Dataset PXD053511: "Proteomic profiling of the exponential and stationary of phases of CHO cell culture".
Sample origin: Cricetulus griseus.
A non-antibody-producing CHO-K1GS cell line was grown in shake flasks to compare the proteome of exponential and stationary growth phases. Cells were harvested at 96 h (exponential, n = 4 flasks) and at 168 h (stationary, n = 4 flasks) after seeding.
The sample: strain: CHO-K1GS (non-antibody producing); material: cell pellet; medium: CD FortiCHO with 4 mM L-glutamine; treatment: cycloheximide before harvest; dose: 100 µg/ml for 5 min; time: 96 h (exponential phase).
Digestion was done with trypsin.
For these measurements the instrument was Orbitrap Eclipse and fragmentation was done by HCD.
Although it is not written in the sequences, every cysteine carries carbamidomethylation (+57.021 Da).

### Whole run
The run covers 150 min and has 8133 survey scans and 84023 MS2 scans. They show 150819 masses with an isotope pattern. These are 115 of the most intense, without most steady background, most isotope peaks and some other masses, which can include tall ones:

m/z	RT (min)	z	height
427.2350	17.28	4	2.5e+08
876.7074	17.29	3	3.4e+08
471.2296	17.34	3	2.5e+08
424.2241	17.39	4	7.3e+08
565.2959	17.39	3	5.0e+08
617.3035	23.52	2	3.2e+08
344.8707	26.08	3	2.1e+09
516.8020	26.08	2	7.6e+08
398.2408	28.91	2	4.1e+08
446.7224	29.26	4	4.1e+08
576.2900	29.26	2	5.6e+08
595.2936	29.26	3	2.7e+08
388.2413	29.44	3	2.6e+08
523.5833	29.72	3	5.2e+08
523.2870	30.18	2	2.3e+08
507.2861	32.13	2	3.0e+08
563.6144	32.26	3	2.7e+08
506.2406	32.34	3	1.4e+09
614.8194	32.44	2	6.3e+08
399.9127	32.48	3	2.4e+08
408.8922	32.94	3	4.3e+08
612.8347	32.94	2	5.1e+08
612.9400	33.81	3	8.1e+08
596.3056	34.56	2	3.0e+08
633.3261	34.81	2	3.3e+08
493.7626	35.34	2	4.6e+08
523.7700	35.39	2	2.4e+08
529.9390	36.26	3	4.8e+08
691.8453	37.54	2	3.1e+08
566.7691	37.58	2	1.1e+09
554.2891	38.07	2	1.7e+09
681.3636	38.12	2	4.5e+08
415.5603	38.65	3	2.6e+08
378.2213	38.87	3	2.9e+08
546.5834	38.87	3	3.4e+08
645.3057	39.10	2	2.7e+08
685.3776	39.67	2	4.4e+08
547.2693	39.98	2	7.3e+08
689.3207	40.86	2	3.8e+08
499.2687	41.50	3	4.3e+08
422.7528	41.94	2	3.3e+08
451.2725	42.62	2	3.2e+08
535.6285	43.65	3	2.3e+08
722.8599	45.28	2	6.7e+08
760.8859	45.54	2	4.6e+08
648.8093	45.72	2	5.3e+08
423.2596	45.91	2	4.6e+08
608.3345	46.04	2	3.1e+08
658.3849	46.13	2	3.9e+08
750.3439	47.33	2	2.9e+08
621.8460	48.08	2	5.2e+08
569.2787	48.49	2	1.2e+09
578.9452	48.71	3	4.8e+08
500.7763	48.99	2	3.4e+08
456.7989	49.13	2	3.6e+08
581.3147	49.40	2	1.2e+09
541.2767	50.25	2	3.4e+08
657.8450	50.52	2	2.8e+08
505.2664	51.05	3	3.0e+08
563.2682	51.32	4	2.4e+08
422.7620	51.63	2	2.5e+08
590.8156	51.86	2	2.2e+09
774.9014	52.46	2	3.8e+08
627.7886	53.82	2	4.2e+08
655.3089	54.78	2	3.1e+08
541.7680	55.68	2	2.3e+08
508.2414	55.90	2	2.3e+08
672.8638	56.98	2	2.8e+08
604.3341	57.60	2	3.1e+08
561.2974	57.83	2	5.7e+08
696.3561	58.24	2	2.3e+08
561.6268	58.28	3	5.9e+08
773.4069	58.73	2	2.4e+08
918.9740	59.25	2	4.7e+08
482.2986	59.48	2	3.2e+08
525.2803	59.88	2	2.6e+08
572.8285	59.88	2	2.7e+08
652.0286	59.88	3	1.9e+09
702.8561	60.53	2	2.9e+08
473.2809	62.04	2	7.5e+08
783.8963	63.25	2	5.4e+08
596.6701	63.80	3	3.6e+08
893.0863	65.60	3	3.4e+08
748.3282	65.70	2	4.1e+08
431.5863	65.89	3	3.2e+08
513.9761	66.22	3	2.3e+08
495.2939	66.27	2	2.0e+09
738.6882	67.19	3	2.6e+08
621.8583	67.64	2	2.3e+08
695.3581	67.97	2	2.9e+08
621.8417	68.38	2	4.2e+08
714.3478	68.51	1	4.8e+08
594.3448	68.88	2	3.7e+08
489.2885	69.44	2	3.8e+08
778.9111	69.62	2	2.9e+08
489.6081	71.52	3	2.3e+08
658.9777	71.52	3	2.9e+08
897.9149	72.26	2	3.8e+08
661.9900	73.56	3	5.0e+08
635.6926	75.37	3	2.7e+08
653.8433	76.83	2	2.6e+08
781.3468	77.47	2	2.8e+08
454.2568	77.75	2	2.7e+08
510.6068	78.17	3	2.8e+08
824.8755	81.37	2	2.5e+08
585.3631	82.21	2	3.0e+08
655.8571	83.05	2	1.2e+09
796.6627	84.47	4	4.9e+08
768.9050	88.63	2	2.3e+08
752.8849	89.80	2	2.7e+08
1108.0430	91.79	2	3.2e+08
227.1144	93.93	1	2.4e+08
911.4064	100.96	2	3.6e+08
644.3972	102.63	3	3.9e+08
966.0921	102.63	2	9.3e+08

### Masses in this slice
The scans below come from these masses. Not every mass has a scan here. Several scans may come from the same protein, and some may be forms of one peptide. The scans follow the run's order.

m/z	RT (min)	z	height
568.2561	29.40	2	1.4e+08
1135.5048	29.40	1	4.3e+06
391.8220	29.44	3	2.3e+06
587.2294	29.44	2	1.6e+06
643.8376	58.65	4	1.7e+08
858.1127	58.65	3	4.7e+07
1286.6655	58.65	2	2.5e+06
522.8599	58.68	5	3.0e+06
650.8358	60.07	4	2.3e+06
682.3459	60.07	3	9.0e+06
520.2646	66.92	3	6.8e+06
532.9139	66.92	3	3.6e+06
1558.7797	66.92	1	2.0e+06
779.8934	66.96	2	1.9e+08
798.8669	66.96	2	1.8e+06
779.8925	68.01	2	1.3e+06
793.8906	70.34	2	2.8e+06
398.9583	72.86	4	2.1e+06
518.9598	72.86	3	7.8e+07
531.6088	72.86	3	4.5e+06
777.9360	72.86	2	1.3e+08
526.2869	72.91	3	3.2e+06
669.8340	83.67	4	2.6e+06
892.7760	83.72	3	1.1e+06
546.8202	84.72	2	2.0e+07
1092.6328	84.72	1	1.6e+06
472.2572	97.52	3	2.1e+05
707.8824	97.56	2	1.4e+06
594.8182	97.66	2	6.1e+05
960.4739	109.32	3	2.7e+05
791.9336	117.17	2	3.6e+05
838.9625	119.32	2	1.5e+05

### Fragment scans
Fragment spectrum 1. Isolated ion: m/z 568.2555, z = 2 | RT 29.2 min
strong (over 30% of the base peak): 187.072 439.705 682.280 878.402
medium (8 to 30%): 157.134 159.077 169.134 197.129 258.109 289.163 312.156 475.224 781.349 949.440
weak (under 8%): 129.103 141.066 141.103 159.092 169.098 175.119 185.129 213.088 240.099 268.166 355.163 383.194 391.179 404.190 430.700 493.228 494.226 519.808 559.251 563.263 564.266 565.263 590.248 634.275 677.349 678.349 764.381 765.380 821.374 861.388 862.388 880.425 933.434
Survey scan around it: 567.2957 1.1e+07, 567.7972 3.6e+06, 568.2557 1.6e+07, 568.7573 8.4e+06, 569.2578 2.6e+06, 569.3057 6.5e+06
Hits:
1. GEAPVDYDGGR (99%)
Peak assignments:
141.103: internal-AP-CO
159.077: a2
169.098: internal-AP
169.134: internal-PV-CO
175.119: y1
187.072: b2
197.129: internal-PV
240.099: b3-H2O
258.109: b3
268.166: internal-APV
289.163: y3
312.156: internal-PVD
355.163: b4
383.194: internal-APVD
391.179: y7^2
404.190: y4
430.700: y8-H2O^2
439.705: y8^2
475.224: y9^2
559.251: precursor-H2O^2
590.248: internal-PVDYD
682.280: y6
781.349: y7
878.402: y8
949.440: y9

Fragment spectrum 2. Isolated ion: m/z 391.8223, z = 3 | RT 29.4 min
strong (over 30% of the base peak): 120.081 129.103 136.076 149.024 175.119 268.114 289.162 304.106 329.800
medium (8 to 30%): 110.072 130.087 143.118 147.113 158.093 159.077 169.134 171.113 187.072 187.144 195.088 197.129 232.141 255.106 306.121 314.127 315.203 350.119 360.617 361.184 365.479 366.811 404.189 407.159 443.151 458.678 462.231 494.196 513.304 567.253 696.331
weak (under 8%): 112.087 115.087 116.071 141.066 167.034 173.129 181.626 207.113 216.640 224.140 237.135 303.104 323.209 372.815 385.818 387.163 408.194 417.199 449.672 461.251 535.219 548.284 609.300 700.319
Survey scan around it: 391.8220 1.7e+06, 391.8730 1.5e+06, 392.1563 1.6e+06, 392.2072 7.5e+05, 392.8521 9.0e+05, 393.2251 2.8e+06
Relative to scan 1, the neutral mass is about 37.95 Da heavier. Recurring here: that scan's b2, y1, y3 and y4. Shifted by that mass, divided by the ion's charge: scan 1's y8^2 to 458.678, y9^2 to 494.196.
Hits:
1. GEAPVDYDGGR, carrying a calcium ion in place of two protons (+37.947 Da) at an undetermined site (90%)
Peak assignments:
112.087: imm(R-NH3)
136.076: imm(Y)
158.093: y1-NH3
159.077: a2
175.119: y1
187.072: b2
232.141: y2
289.162: y3
306.121: y8^3
329.800: y9^3
360.617: y6^2
372.815: y10^3
385.818: precursor-H2O^3
387.163: y4-NH3
404.189: y4
449.672: y8-H2O^2
458.678: y8^2
494.196: y9^2
567.253: y5

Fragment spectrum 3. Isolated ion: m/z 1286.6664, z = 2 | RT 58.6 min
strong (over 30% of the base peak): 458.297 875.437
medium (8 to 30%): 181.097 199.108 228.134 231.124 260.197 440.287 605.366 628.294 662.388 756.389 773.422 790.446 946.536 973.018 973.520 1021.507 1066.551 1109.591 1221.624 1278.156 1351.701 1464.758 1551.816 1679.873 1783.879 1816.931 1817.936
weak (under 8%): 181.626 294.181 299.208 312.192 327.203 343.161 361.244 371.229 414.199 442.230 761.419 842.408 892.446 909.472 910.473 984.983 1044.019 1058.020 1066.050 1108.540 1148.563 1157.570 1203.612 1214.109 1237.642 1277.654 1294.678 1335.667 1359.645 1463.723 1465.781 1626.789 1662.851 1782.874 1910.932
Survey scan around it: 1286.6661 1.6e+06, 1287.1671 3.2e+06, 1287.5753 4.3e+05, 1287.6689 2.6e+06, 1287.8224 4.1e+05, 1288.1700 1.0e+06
Hits:
1. VGAVDADKHQSLGGQYGVQGFPTIK (99%)
Peak assignments:
181.097: internal-PT-H2O
199.108: internal-PT
228.134: b3
260.197: y2
294.181: internal-PTI-H2O
299.208: a4
312.192: internal-PTI
327.203: b4
343.161: internal-GAVD
361.244: y3
440.287: y4-H2O
442.230: b5
458.297: y4
605.366: y5
628.294: b7
662.388: y6
756.389: b8
773.422: y7-NH3
790.446: y7
842.408: b17^2
875.437: b9-H2O
946.536: y9
973.018: y18^2
973.520: y18^2 13C
1021.507: b10
1058.020: b21^2
1066.050: y20^2
1066.551: y20^2 13C
1108.540: b11
1109.591: y10
1148.563: b23-NH3^2
1203.612: b12-H2O
1221.624: b12
1277.654: precursor-H2O^2
1278.156: precursor-NH3^2
1294.678: y12
1335.667: b14
1351.701: y13
1463.723: b15
1551.816: y15
1626.789: b16
1662.851: y16-NH3
1679.873: y16
1782.874: b18
1783.879: b18 13C
1816.931: y17
1817.936: y17 13C
1910.932: b19

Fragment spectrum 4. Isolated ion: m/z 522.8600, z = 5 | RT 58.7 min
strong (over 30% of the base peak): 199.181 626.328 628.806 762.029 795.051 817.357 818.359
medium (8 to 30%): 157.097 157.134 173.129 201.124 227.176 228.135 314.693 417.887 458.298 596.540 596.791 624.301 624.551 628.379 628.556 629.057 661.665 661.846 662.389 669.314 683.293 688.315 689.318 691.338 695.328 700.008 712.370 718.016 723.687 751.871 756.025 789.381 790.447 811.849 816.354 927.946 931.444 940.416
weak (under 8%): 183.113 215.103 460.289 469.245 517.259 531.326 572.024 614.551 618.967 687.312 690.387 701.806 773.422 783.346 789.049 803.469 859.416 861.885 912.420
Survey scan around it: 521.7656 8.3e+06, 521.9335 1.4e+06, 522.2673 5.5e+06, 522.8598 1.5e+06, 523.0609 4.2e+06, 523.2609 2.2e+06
Hits: no reliable match

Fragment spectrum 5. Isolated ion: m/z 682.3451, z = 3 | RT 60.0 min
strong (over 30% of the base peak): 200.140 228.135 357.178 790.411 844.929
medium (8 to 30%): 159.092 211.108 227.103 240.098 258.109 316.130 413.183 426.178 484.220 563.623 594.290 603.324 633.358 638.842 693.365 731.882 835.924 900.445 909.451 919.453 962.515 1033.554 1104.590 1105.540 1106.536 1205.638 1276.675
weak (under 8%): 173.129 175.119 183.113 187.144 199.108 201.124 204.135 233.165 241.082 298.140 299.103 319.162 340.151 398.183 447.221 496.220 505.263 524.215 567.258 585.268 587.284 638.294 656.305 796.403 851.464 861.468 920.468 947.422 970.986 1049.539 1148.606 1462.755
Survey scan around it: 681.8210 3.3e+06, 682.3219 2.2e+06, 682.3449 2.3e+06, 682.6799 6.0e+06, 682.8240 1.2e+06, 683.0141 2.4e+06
Hits:
1. NLEPEWATAATEVKEQTK (99%)
Peak assignments:
159.092: imm(W)
199.108: internal-EP-CO
200.140: a2
211.108: b2-NH3
227.103: internal-EP
228.135: b2
316.130: internal-EW
340.151: b3-NH3
357.178: b3
413.183: internal-PEW
484.220: internal-PEWA
505.263: y4
563.623: y15^3
585.268: internal-PEWAT
603.324: y11^2
633.358: y5
638.842: y12^2
656.305: internal-PEWATA
731.882: y13^2
796.403: y14^2
835.924: y15-H2O^2
844.929: y15^2
861.468: y7
900.445: y16-H2O^2
909.451: y16^2
962.515: y8
1033.554: y9
1104.590: y10
1205.638: y11
1276.675: y12
1462.755: y13
Further peaks fit a co-eluting peptide: EQWEPVFQDGK (2+, m/z 681.82): y2 204.135, b2 258.109, y3 319.162, y4 447.221, y5 594.290, y7 790.411, y8 919.453, y9 1105.540

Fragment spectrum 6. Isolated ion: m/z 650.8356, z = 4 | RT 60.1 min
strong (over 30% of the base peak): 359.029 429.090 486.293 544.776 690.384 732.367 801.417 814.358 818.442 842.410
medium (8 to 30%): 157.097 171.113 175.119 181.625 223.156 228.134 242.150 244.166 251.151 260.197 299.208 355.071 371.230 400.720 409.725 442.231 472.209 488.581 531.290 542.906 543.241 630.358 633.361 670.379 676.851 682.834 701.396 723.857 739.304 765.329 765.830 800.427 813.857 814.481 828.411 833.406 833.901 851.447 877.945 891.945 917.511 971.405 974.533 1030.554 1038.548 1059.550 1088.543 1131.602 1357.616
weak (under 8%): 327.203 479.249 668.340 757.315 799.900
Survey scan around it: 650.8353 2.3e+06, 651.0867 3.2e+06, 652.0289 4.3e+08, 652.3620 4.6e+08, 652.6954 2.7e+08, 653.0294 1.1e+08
Against scan 3, the neutral mass is about 28.00 Da heavier. Shared peaks include scan 3's b3, b4, b5, b17^2 and y2. Shifted by that mass: scan 3's y4 to 486.293, y5 to 633.361, y6 to 690.384, y7 to 818.442, y9 to 974.533.
Hits:
1. VGAVDADKHQSLGGQYGVQGFPT[+27.9949]IK (90%)
Peak assignments:
157.097: b2
171.113: internal-AV
228.134: b3
260.197: y2
299.208: a4
327.203: b4
371.230: y3-H2O
400.720: y7-H2O^2
409.725: y7^2
442.231: b5
486.293: y4
488.581: b15^3
633.361: y5
668.340: b14^2
690.384: y6
723.857: b15-NH3^2
732.367: b15^2
800.427: y7-H2O
801.417: y7-NH3
818.442: y7
833.406: b17-H2O^2
833.901: b17-NH3^2
842.410: b17^2
891.945: b18^2
917.511: y8
974.533: y9

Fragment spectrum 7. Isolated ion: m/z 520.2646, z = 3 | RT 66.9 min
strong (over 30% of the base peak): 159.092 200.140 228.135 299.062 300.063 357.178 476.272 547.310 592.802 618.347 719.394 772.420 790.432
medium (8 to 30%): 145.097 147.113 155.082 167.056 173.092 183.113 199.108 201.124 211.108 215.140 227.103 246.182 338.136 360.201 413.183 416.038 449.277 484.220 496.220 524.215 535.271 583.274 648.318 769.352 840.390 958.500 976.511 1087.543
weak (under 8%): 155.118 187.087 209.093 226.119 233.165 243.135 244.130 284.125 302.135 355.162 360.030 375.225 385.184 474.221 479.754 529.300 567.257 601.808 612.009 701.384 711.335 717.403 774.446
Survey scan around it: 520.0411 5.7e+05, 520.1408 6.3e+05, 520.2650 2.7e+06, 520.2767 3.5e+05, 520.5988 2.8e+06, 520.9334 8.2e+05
Against scan 5, this peptide measures about 486.24 Da lighter. Recurring here: that scan's b2 and b3. Shifted by that mass: scan 5's y5 to 147.113 (y1 here), y7 to 375.225 (y3 here), y8 to 476.272 (y4 here), y9 to 547.310 (y5 here), y10 to 618.347 (y6 here).
Hits:
1. NLEPEWATAATEVK (99%)
Peak assignments:
145.097: internal-AT-CO
147.113: y1
155.082: internal-AT-H2O
159.092: imm(W)
173.092: internal-AT
199.108: internal-EP-CO
200.140: a2
209.093: internal-EP-H2O
211.108: b2-NH3
215.140: internal-LE-CO
226.119: internal-ATA-H2O
227.103: internal-EP
228.135: b2
243.135: internal-LE
244.130: internal-ATA
246.182: y2
284.125: internal-ATE-H2O
302.135: internal-ATE
357.178: b3
360.201: y7^2
375.225: y3
413.183: internal-PEW
476.272: y4
479.754: y9-H2O^2
484.220: internal-PEWA
529.300: y5-H2O
547.310: y5
583.274: b5
592.802: y11-H2O^2
601.808: y11^2
618.347: y6
701.384: y7-H2O
719.394: y7
769.352: b6
772.420: y8-H2O
790.432: y8
840.390: b7
958.500: y9-H2O
976.511: y9
1087.543: y10-H2O

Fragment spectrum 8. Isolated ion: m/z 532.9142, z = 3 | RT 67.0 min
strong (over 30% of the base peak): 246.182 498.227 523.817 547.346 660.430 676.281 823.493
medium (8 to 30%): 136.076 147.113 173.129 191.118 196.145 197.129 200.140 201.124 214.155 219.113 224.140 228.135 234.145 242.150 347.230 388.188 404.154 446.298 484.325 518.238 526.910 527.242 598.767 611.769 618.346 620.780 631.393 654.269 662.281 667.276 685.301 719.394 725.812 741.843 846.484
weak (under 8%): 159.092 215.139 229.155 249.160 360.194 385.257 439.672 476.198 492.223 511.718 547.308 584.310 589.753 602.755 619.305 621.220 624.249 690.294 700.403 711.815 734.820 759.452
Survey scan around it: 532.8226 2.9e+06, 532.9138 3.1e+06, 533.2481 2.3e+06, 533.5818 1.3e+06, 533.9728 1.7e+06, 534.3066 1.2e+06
Compared with scan 7, the neutral mass is about 37.95 Da heavier. Shared peaks include scan 7's b2, y1, y2, y5, y6 and y7. Shifted by that mass, divided by the ion's charge: scan 7's b5 to 621.220, y11^2 to 620.780.
Hits:
1. NLEPEWATAATEVK with a calcium ion in place of two protons (+37.947 Da); the site is not settled (90%)
Peak assignments:
147.113: y1
159.092: imm(W)
200.140: a2
228.135: b2
229.155: y2-NH3
246.182: y2
526.910: precursor-H2O^3
527.242: precursor-NH3^3
547.308: y5
611.769: y11-H2O^2
618.346: y6
620.780: y11^2
621.220: b5
685.301: y12^2
719.394: y7
741.843: y13^2

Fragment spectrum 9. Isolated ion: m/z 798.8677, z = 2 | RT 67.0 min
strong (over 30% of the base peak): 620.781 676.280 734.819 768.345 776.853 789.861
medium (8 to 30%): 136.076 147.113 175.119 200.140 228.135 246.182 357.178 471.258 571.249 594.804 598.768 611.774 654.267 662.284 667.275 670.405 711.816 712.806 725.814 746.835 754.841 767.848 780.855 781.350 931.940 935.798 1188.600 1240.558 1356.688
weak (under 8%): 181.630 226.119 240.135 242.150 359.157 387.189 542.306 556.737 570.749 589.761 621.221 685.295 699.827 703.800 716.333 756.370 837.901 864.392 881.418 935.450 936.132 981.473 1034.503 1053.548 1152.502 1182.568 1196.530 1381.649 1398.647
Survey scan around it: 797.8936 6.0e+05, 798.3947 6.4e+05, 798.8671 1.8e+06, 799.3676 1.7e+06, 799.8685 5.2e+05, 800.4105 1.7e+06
Hits:
1. NLEPEWATAATEVK + a calcium ion in place of two protons (+37.947 Da) (site open) (40%)
2. something else (60%)
Peak assignments:
147.113: y1
200.140: a2
228.135: b2
246.182: y2
357.178: b3
611.774: y11-H2O^2
620.781: y11^2
621.221: b5
789.861: precursor-H2O^2
1240.558: y11

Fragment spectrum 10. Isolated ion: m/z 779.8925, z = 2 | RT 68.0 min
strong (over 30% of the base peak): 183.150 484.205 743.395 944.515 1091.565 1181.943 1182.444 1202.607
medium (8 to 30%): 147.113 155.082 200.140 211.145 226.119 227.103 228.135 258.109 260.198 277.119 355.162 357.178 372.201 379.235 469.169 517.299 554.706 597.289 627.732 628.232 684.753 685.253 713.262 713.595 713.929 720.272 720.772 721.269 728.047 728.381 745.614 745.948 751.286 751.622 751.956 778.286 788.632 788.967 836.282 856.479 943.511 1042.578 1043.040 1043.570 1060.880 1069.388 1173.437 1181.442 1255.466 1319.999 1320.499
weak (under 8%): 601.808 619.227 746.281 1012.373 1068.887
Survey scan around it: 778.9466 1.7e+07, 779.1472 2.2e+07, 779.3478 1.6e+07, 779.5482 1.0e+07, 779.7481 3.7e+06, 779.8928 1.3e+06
Same neutral mass as scan 7, at another charge. The peaks in common include scan 7's b2, b3, y1 and y11^2.
Hits:
1. NLEPEWATAATEVK (60%)
2. something else (40%)
Peak assignments:
147.113: y1
200.140: a2
228.135: b2
357.178: b3
601.808: y11^2
1202.607: y11

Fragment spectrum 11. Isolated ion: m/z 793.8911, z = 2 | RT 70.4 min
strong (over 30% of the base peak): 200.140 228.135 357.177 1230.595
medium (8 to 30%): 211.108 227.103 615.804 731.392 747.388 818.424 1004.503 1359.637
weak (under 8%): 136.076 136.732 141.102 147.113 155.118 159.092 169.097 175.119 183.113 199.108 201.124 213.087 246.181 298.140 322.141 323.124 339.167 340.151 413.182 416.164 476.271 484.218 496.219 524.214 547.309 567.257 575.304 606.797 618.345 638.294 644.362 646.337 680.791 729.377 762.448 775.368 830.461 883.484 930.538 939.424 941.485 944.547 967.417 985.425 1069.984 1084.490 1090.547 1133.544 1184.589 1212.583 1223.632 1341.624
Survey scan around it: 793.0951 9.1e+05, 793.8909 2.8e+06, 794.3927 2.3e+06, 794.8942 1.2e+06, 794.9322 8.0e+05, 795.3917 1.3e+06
Compared with scan 7, the neutral mass is about 28.00 Da heavier. Shared peaks include that scan's b2, b3, y1, y2, y4, y5 and y6. Moved by the same mass, divided by the ion's charge: scan 7's y7 to 747.388, y8 to 818.424, y9 to 1004.503, y11^2 to 615.804.
Hits:
1. NLEPEWAT[+27.9949]AATEVK (85%)
2. something else (15%)
Peak assignments:
147.113: y1
159.092: imm(W)
199.108: internal-EP-CO
200.140: a2
211.108: b2-NH3
227.103: internal-EP
228.135: b2
246.181: y2
339.167: b3-H2O
340.151: b3-NH3
357.177: b3
413.182: internal-PEW
476.271: y4
484.218: internal-PEWA
547.309: y5
606.797: y11-H2O^2
615.804: y11^2
618.345: y6
729.377: y7-H2O
747.388: y7
818.424: y8
1004.503: y9
1133.544: y10
1212.583: y11-H2O
1230.595: y11
1341.624: y12-H2O
1359.637: y12

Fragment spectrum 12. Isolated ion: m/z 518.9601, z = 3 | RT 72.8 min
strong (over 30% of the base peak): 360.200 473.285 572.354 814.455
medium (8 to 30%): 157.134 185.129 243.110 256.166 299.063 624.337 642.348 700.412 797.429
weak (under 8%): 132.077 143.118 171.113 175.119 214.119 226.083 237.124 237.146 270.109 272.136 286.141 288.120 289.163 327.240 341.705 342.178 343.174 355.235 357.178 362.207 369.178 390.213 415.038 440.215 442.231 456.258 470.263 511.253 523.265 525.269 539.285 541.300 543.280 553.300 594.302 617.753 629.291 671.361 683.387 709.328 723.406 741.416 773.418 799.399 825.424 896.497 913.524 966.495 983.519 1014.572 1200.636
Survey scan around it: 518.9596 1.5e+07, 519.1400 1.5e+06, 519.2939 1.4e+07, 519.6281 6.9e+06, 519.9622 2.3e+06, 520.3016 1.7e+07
Hits:
1. LAAVDATVNQVLANR (99%)
Peak assignments:
143.118: internal-AV-CO
157.134: a2
171.113: internal-AV
175.119: y1
185.129: b2
214.119: internal-VN
237.146: y4^2
243.110: internal-NQ
256.166: b3
270.109: internal-DAT-H2O
272.136: y2-NH3
286.141: internal-AVD
288.120: internal-DAT
289.163: y2
327.240: a4
342.178: internal-VNQ
343.174: y3-NH3
355.235: b4
357.178: internal-AAVD
360.200: y3
456.258: y4-NH3
470.263: b5
473.285: y4
541.300: b6
572.354: y5
624.337: b7-H2O
642.348: b7
683.387: y6-NH3
700.412: y6
723.406: b8-H2O
741.416: b8
797.429: y7-NH3
814.455: y7
896.497: y8-NH3
913.524: y8
966.495: b10-NH3
983.519: b10
1014.572: y9
1200.636: y11

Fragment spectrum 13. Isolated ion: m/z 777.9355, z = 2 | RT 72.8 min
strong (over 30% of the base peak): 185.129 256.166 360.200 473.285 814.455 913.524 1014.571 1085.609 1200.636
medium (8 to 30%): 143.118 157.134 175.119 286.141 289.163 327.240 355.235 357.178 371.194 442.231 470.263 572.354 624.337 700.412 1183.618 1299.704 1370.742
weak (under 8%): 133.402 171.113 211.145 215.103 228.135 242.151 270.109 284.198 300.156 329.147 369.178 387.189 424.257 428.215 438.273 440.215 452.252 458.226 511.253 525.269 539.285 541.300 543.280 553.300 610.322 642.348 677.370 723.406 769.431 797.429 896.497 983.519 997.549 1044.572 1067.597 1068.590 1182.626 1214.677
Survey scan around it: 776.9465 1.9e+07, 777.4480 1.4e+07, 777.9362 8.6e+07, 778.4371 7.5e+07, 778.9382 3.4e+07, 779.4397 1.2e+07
Same neutral mass as scan 12, at another charge and at about the same time. Shared peaks include that scan's y3, y4, y5, y6, y7, y8, y9 and y11.
Hits:
1. LAAVDATVNQVLANR (99%)
Peak assignments:
143.118: internal-AV-CO
157.134: a2
171.113: internal-AV
175.119: y1
185.129: b2
215.103: internal-VD
228.135: internal-QV
242.151: internal-AAV
256.166: b3
284.198: internal-VLA
286.141: internal-AVD
289.163: y2
327.240: a4
355.235: b4
357.178: internal-AAVD
360.200: y3
387.189: internal-VDAT
452.252: b5-H2O
470.263: b5
473.285: y4
541.300: b6
572.354: y5
624.337: b7-H2O
642.348: b7
700.412: y6
723.406: b8-H2O
797.429: y7-NH3
814.455: y7
896.497: y8-NH3
913.524: y8
983.519: b10
997.549: y9-NH3
1014.571: y9
1067.597: y10-H2O
1068.590: y10-NH3
1085.609: y10
1182.626: y11-H2O
1183.618: y11-NH3
1200.636: y11
1299.704: y12
1370.742: y13

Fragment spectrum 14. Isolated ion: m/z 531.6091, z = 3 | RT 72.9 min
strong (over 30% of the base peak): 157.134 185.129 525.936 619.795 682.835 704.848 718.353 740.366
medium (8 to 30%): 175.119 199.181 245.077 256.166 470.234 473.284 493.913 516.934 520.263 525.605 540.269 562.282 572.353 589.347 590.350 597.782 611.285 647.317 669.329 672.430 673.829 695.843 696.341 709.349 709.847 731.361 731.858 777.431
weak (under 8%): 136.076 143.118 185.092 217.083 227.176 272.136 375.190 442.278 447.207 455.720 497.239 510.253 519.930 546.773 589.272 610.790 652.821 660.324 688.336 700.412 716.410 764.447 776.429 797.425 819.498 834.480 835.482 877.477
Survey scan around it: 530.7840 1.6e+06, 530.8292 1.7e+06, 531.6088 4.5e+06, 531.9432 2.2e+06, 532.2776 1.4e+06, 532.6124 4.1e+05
Relative to scan 12, this peptide measures about 37.95 Da heavier. Recurring here: that scan's b2, b3, y1, y4, y5 and y6.
Hits:
1. LAAVDATVNQVLANR, carrying a calcium ion in place of two protons (+37.947 Da) at an undetermined site (90%)
Peak assignments:
157.134: a2
175.119: y1
185.129: b2
256.166: b3
272.136: y2-NH3
470.234: y13^3
473.284: y4
493.913: y14^3
525.605: precursor-H2O^3
525.936: precursor-NH3^3
572.353: y5
610.790: y11-H2O^2
611.285: y11-NH3^2
619.795: y11^2
660.324: y12-H2O^2
669.329: y12^2
695.843: y13-H2O^2
696.341: y13-NH3^2
700.412: y6
704.848: y13^2
731.361: y14-H2O^2
731.858: y14-NH3^2
740.366: y14^2
797.425: y7-NH3

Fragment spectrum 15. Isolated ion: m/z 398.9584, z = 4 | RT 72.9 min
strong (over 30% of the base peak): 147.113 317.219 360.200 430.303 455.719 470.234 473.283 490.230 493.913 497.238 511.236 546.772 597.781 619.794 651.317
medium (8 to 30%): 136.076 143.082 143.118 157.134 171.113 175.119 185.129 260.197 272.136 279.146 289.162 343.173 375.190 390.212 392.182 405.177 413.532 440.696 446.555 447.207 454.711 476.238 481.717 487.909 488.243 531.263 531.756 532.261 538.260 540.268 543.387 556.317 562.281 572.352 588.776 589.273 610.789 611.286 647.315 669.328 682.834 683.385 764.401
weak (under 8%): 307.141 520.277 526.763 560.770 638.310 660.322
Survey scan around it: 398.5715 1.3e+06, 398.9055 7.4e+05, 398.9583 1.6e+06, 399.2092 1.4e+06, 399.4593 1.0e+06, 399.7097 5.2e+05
Same neutral mass and time as scan 14, whose b2, y4, y5, y11^2, y12^2, y13^3 and y14^3 recur. So it is probably the same peptide, though this scan can't settle it alone.
Hits: no peptide assigned

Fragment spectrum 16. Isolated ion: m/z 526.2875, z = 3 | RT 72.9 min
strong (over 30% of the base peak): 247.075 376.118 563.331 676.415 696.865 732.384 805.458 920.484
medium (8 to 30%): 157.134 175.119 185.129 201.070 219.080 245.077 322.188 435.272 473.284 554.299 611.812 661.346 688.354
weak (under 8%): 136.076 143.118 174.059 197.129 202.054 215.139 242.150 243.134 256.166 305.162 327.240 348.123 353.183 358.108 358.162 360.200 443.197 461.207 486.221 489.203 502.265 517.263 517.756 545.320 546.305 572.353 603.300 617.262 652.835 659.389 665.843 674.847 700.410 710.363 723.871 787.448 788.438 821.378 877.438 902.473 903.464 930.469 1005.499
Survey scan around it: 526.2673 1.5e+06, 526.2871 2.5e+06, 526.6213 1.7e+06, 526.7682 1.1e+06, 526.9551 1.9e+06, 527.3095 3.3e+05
Against scan 12, this peptide measures about 21.98 Da heavier. Recurring here: scan 12's b2, b3, y1, y3, y4, y5 and y6. Moved by the same mass: that scan's b10 to 1005.499.
Hits:
1. LAAVDATVNQVLANR and a sodium ion in place of a proton (+21.982 Da), position not fixed by the fragments (90%)
Peak assignments:
157.134: a2
175.119: y1
185.129: b2
242.150: internal-AAV
256.166: b3
360.200: y3
473.284: y4
572.353: y5
603.300: y11-NH3^2
611.812: y11^2
652.835: y12-NH3^2
661.346: y12^2
688.354: y13-NH3^2
696.865: y13^2
700.410: y6
723.871: y14-NH3^2
732.384: y14^2
877.438: b9
1005.499: b10

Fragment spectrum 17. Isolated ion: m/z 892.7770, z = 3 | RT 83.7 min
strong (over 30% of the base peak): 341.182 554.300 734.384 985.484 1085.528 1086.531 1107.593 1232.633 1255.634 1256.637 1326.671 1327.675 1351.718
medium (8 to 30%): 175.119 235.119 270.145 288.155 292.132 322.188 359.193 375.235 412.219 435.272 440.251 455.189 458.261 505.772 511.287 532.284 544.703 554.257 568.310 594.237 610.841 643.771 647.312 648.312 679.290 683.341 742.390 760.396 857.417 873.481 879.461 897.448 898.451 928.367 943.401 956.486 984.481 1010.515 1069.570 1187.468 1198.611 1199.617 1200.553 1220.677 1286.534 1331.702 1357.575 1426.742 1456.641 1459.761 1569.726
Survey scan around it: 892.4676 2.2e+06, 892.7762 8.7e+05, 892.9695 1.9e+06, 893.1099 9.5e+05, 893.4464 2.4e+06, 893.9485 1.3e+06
Hits:
1. MCEEHQLCVVAVLPHILDTGAAGR (99%)
Peak assignments:
175.119: y1
505.772: y10^2
532.284: y6
544.703: b8^2
554.300: y11^2
594.237: b9^2
610.841: y12^2
643.771: b10^2
647.312: y7
679.290: b11^2
742.390: y8-H2O
760.396: y8
873.481: y9
928.367: b7
1107.593: y11
1187.468: b9
1220.677: y12
1286.534: b10
1357.575: b11
1456.641: b12
1569.726: b13
Further peaks fit a co-eluting peptide: NPDQVYLVDYGLAYR (2+, m/z 893.45): b4 455.189, b5 554.257, y7 857.417, y8 956.486, y9 1069.570, y10 1232.633, y11 1331.702, y12 1459.761

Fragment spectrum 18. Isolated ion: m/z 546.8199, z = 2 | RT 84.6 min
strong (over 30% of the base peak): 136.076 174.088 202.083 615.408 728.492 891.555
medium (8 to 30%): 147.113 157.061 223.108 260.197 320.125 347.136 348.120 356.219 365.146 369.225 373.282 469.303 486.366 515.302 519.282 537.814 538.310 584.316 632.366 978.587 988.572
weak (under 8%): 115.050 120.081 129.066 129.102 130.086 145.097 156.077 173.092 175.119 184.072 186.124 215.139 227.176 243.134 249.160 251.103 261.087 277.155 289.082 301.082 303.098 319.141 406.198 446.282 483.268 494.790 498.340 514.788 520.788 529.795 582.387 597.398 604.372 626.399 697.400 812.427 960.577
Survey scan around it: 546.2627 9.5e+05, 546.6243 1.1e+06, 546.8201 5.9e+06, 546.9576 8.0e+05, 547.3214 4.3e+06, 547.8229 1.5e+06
Hits:
1. NSYLEILLK (99%)
Peak assignments:
129.102: y1-H2O
130.086: y1-NH3
136.076: imm(Y)
147.113: y1
174.088: a2
184.072: b2-H2O
202.083: b2
215.139: internal-LE-CO
223.108: internal-SY-CO
227.176: internal-IL
243.134: internal-LE
249.160: internal-YL-CO
251.103: internal-SY
260.197: y2
277.155: internal-YL
347.136: b3-H2O
348.120: b3-NH3
356.219: internal-LEI
365.146: b3
373.282: y3
406.198: internal-YLE
446.282: y7^2
469.303: internal-LEIL
486.366: y4
519.282: internal-YLEI
537.814: precursor-H2O^2
538.310: precursor-NH3^2
597.398: y5-H2O
615.408: y5
728.492: y6
891.555: y7
960.577: y8-H2O
978.587: y8
Further peaks fit a co-eluting peptide: TALTYYLDITNPPR (3+, m/z 546.62): b2 173.092, y1 175.119, y3 369.225, y4 483.268, y5 584.316, y6 697.400, y7 812.427

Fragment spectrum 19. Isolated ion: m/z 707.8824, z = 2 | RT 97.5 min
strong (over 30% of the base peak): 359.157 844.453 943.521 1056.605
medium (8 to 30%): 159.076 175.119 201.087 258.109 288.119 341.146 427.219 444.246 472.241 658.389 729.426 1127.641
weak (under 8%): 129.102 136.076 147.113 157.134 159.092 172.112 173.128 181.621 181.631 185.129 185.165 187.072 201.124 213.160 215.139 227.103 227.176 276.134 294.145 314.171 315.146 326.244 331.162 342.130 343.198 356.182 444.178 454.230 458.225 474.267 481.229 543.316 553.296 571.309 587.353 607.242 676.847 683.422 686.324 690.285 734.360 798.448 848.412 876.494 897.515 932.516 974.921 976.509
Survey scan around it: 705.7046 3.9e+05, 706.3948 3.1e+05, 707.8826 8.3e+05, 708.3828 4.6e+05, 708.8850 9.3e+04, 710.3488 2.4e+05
Hits:
1. TGEAIVDAALS[+27.9949]ALR (85%)
2. something else (15%)
Peak assignments:
157.134: internal-AI-CO
159.076: b2
175.119: y1
185.129: internal-AI
185.165: internal-IV-CO
187.072: internal-GE
201.087: internal-EA
213.160: internal-IV
258.109: internal-GEA
288.119: b3
314.171: internal-EAI
331.162: a4
341.146: b4-H2O
359.157: b4
444.246: a5
454.230: b5-H2O
472.241: b5
474.267: y4
543.316: a6
553.296: b6-H2O
571.309: b6
587.353: y5
658.389: y6
729.426: y7
844.453: y8
943.521: y9
1056.605: y10
1127.641: y11

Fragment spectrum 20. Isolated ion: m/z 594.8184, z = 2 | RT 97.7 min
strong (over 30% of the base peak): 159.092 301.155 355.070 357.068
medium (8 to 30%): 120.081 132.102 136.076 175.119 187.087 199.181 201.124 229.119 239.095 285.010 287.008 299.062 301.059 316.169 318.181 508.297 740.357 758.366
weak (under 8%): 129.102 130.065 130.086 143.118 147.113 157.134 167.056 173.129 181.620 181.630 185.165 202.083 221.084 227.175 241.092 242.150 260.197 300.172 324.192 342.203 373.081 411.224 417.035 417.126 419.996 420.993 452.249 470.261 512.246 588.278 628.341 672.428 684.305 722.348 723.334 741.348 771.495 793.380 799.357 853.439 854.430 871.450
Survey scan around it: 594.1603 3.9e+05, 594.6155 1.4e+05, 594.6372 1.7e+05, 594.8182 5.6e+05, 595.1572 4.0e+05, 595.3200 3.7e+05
Hits:
1. EVIQSNSLWL (99%)
Peak assignments:
132.102: y1
159.092: imm(W)
201.124: a2
229.119: b2
300.172: y2-H2O
318.181: y2
324.192: b3-H2O
342.203: b3
452.249: b4-H2O
470.261: b4
740.357: b7-H2O
741.348: b7-NH3
758.366: b7
853.439: b8-H2O
854.430: b8-NH3
871.450: b8

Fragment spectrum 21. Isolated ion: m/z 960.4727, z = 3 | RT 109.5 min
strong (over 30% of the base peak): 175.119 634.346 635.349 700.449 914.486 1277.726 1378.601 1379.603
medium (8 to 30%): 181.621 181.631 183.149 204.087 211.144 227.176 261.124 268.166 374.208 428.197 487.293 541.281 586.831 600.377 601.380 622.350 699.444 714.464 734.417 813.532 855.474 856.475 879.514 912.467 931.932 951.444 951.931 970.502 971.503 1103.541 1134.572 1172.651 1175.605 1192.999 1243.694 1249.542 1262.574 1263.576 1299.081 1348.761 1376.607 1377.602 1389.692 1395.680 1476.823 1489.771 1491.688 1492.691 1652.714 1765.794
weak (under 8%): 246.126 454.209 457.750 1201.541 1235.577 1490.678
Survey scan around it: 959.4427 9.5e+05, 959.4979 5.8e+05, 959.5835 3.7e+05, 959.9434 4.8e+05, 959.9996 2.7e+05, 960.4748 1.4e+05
Hits:
1. TEAGAQSELENALGIGGFGYPAMAAINAR (55%)
2. something else (45%)
Peak assignments:
175.119: y1
457.750: y9^2
914.486: y9
1134.572: y11
1201.541: b12
1389.692: y28^2
1395.680: y14

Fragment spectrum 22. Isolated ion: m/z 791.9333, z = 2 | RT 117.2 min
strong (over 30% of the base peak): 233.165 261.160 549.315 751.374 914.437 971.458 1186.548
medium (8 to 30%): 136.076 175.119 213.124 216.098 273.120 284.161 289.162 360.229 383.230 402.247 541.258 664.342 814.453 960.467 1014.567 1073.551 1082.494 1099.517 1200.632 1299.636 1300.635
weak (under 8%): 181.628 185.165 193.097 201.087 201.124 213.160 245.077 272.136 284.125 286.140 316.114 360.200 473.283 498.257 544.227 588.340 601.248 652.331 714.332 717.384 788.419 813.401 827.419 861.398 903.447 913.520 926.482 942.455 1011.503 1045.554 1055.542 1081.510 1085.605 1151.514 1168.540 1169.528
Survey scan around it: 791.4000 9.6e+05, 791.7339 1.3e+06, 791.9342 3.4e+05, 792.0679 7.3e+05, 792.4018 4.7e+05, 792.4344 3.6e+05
Against scan 12, the neutral mass is about 27.99 Da heavier. Shared peaks include that scan's y1, y2, y3, y4, y7, y8, y9 and y11. Moved by the same mass: scan 12's b2 to 213.124, b3 to 284.161, b4 to 383.230, b5 to 498.257, b10 to 1011.503.
Hits:
1. [+27.9949]-LAAVDATVNQVLANR (85%)
2. something else (15%)
Peak assignments:
175.119: y1
213.124: b2
272.136: y2-NH3
284.161: b3
289.162: y2
360.200: y3
383.230: b4
473.283: y4
498.257: b5
652.331: b7-H2O
814.453: y7
913.520: y8
1011.503: b10
1014.567: y9
1085.605: y10
1200.632: y11

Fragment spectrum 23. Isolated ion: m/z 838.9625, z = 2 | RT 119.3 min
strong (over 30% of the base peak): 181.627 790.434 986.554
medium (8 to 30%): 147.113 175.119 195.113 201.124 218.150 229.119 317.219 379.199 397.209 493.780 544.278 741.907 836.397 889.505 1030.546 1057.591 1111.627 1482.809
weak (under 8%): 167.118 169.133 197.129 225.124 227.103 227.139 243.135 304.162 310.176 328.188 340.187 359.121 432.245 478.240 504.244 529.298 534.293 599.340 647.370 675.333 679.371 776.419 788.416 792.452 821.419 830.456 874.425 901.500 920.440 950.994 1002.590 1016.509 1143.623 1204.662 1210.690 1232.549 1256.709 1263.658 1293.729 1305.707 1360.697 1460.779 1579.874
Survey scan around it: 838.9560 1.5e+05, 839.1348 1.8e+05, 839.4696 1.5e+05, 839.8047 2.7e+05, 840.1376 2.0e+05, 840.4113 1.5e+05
Hits:
1. PPPELLEIINEDVAK (99%)
Peak assignments:
147.113: y1
167.118: a2
195.113: b2
201.124: y2-NH3
218.150: y2
225.124: internal-EL-H2O
227.103: internal-PE
243.135: internal-EL
317.219: y3
340.187: internal-PEL
359.121: internal-NED
432.245: y4
534.293: b5
675.333: y6
679.371: internal-PPELLE
741.907: y13^2
776.419: b7
788.416: y7
790.434: y14^2
889.505: b8
901.500: y8
1002.590: b9
1030.546: y9
1143.623: y10
1256.709: y11
1360.697: b12
1482.809: y13
1579.874: y14

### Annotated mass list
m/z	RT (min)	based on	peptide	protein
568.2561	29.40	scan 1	GEAPVDYDGGR	Pdia6
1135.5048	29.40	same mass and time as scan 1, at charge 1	GEAPVDYDGGR	Pdia6
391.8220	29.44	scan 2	GEAPVDYDGGR + a calcium ion in place of two protons (+37.947 Da) (site open)	Pdia6
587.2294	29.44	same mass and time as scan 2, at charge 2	GEAPVDYDGGR + a calcium ion in place of two protons (+37.947 Da) (site open)	Pdia6
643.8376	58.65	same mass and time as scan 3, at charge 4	VGAVDADKHQSLGGQYGVQGFPTIK	Pdia6
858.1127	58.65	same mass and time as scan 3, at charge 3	VGAVDADKHQSLGGQYGVQGFPTIK	Pdia6
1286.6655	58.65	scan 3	VGAVDADKHQSLGGQYGVQGFPTIK	Pdia6
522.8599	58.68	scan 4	not assigned	-
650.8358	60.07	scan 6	VGAVDADKHQSLGGQYGVQGFPT[+27.9949]IK	Pdia6
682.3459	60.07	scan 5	NLEPEWATAATEVKEQTK	Pdia6
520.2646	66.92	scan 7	NLEPEWATAATEVK	Pdia6
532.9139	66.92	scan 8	NLEPEWATAATEVK and a calcium ion in place of two protons (+37.947 Da), position not fixed by the fragments	Pdia6
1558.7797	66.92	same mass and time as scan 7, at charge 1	NLEPEWATAATEVK	Pdia6
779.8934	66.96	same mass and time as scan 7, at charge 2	NLEPEWATAATEVK	Pdia6
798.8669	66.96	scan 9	NLEPEWATAATEVK + a calcium ion in place of two protons (+37.947 Da) (site open) (only a guess)	Pdia6, if the peptide is right
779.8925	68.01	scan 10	NLEPEWATAATEVK (uncertain)	Pdia6, if the peptide is right
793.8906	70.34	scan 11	NLEPEWAT[+27.9949]AATEVK	Pdia6
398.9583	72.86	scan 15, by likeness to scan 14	LAAVDATVNQVLANR + a calcium ion in place of two protons (+37.947 Da) (site open)	Pdia6
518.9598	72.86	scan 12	LAAVDATVNQVLANR	Pdia6
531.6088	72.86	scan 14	LAAVDATVNQVLANR and a calcium ion in place of two protons (+37.947 Da), position not fixed by the fragments	Pdia6
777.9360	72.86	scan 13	LAAVDATVNQVLANR	Pdia6
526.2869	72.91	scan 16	LAAVDATVNQVLANR with a sodium ion in place of a proton (+21.982 Da) (unlocalised)	Pdia6
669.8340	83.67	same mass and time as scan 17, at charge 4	MCEEHQLCVVAVLPHILDTGAAGR	Pdia6
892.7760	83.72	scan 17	MCEEHQLCVVAVLPHILDTGAAGR	Pdia6
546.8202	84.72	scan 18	NSYLEILLK	Pdia6
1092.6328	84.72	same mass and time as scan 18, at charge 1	NSYLEILLK	Pdia6
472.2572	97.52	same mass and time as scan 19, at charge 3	TGEAIVDAALS[+27.9949]ALR	Pdia6
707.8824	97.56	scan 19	TGEAIVDAALS[+27.9949]ALR	Pdia6
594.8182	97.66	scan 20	EVIQSNSLWL	Pdia6
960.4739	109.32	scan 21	TEAGAQSELENALGIGGFGYPAMAAINAR (uncertain)	Pdia6, if the peptide is right
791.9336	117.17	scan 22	[+27.9949]-LAAVDATVNQVLANR	Pdia6
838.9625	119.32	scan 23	PPPELLEIINEDVAK	Pdia6

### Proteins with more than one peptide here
- Scans 1, 2, 3, 5, 6, 7, 8, 11, 12, 13, 14, 16, 17, 18, 19, 20, 22 and 23: 10 peptides of Protein disulfide-isomerase A6 (Pdia6, A0A8C2MCQ6). These scans cover residues 43-52, 83-107, 124-137, 200-217, 222-236, 251-261, 279-293 and 295-327 of its 445 residues. Scans 9, 10 and 21 may belong here too.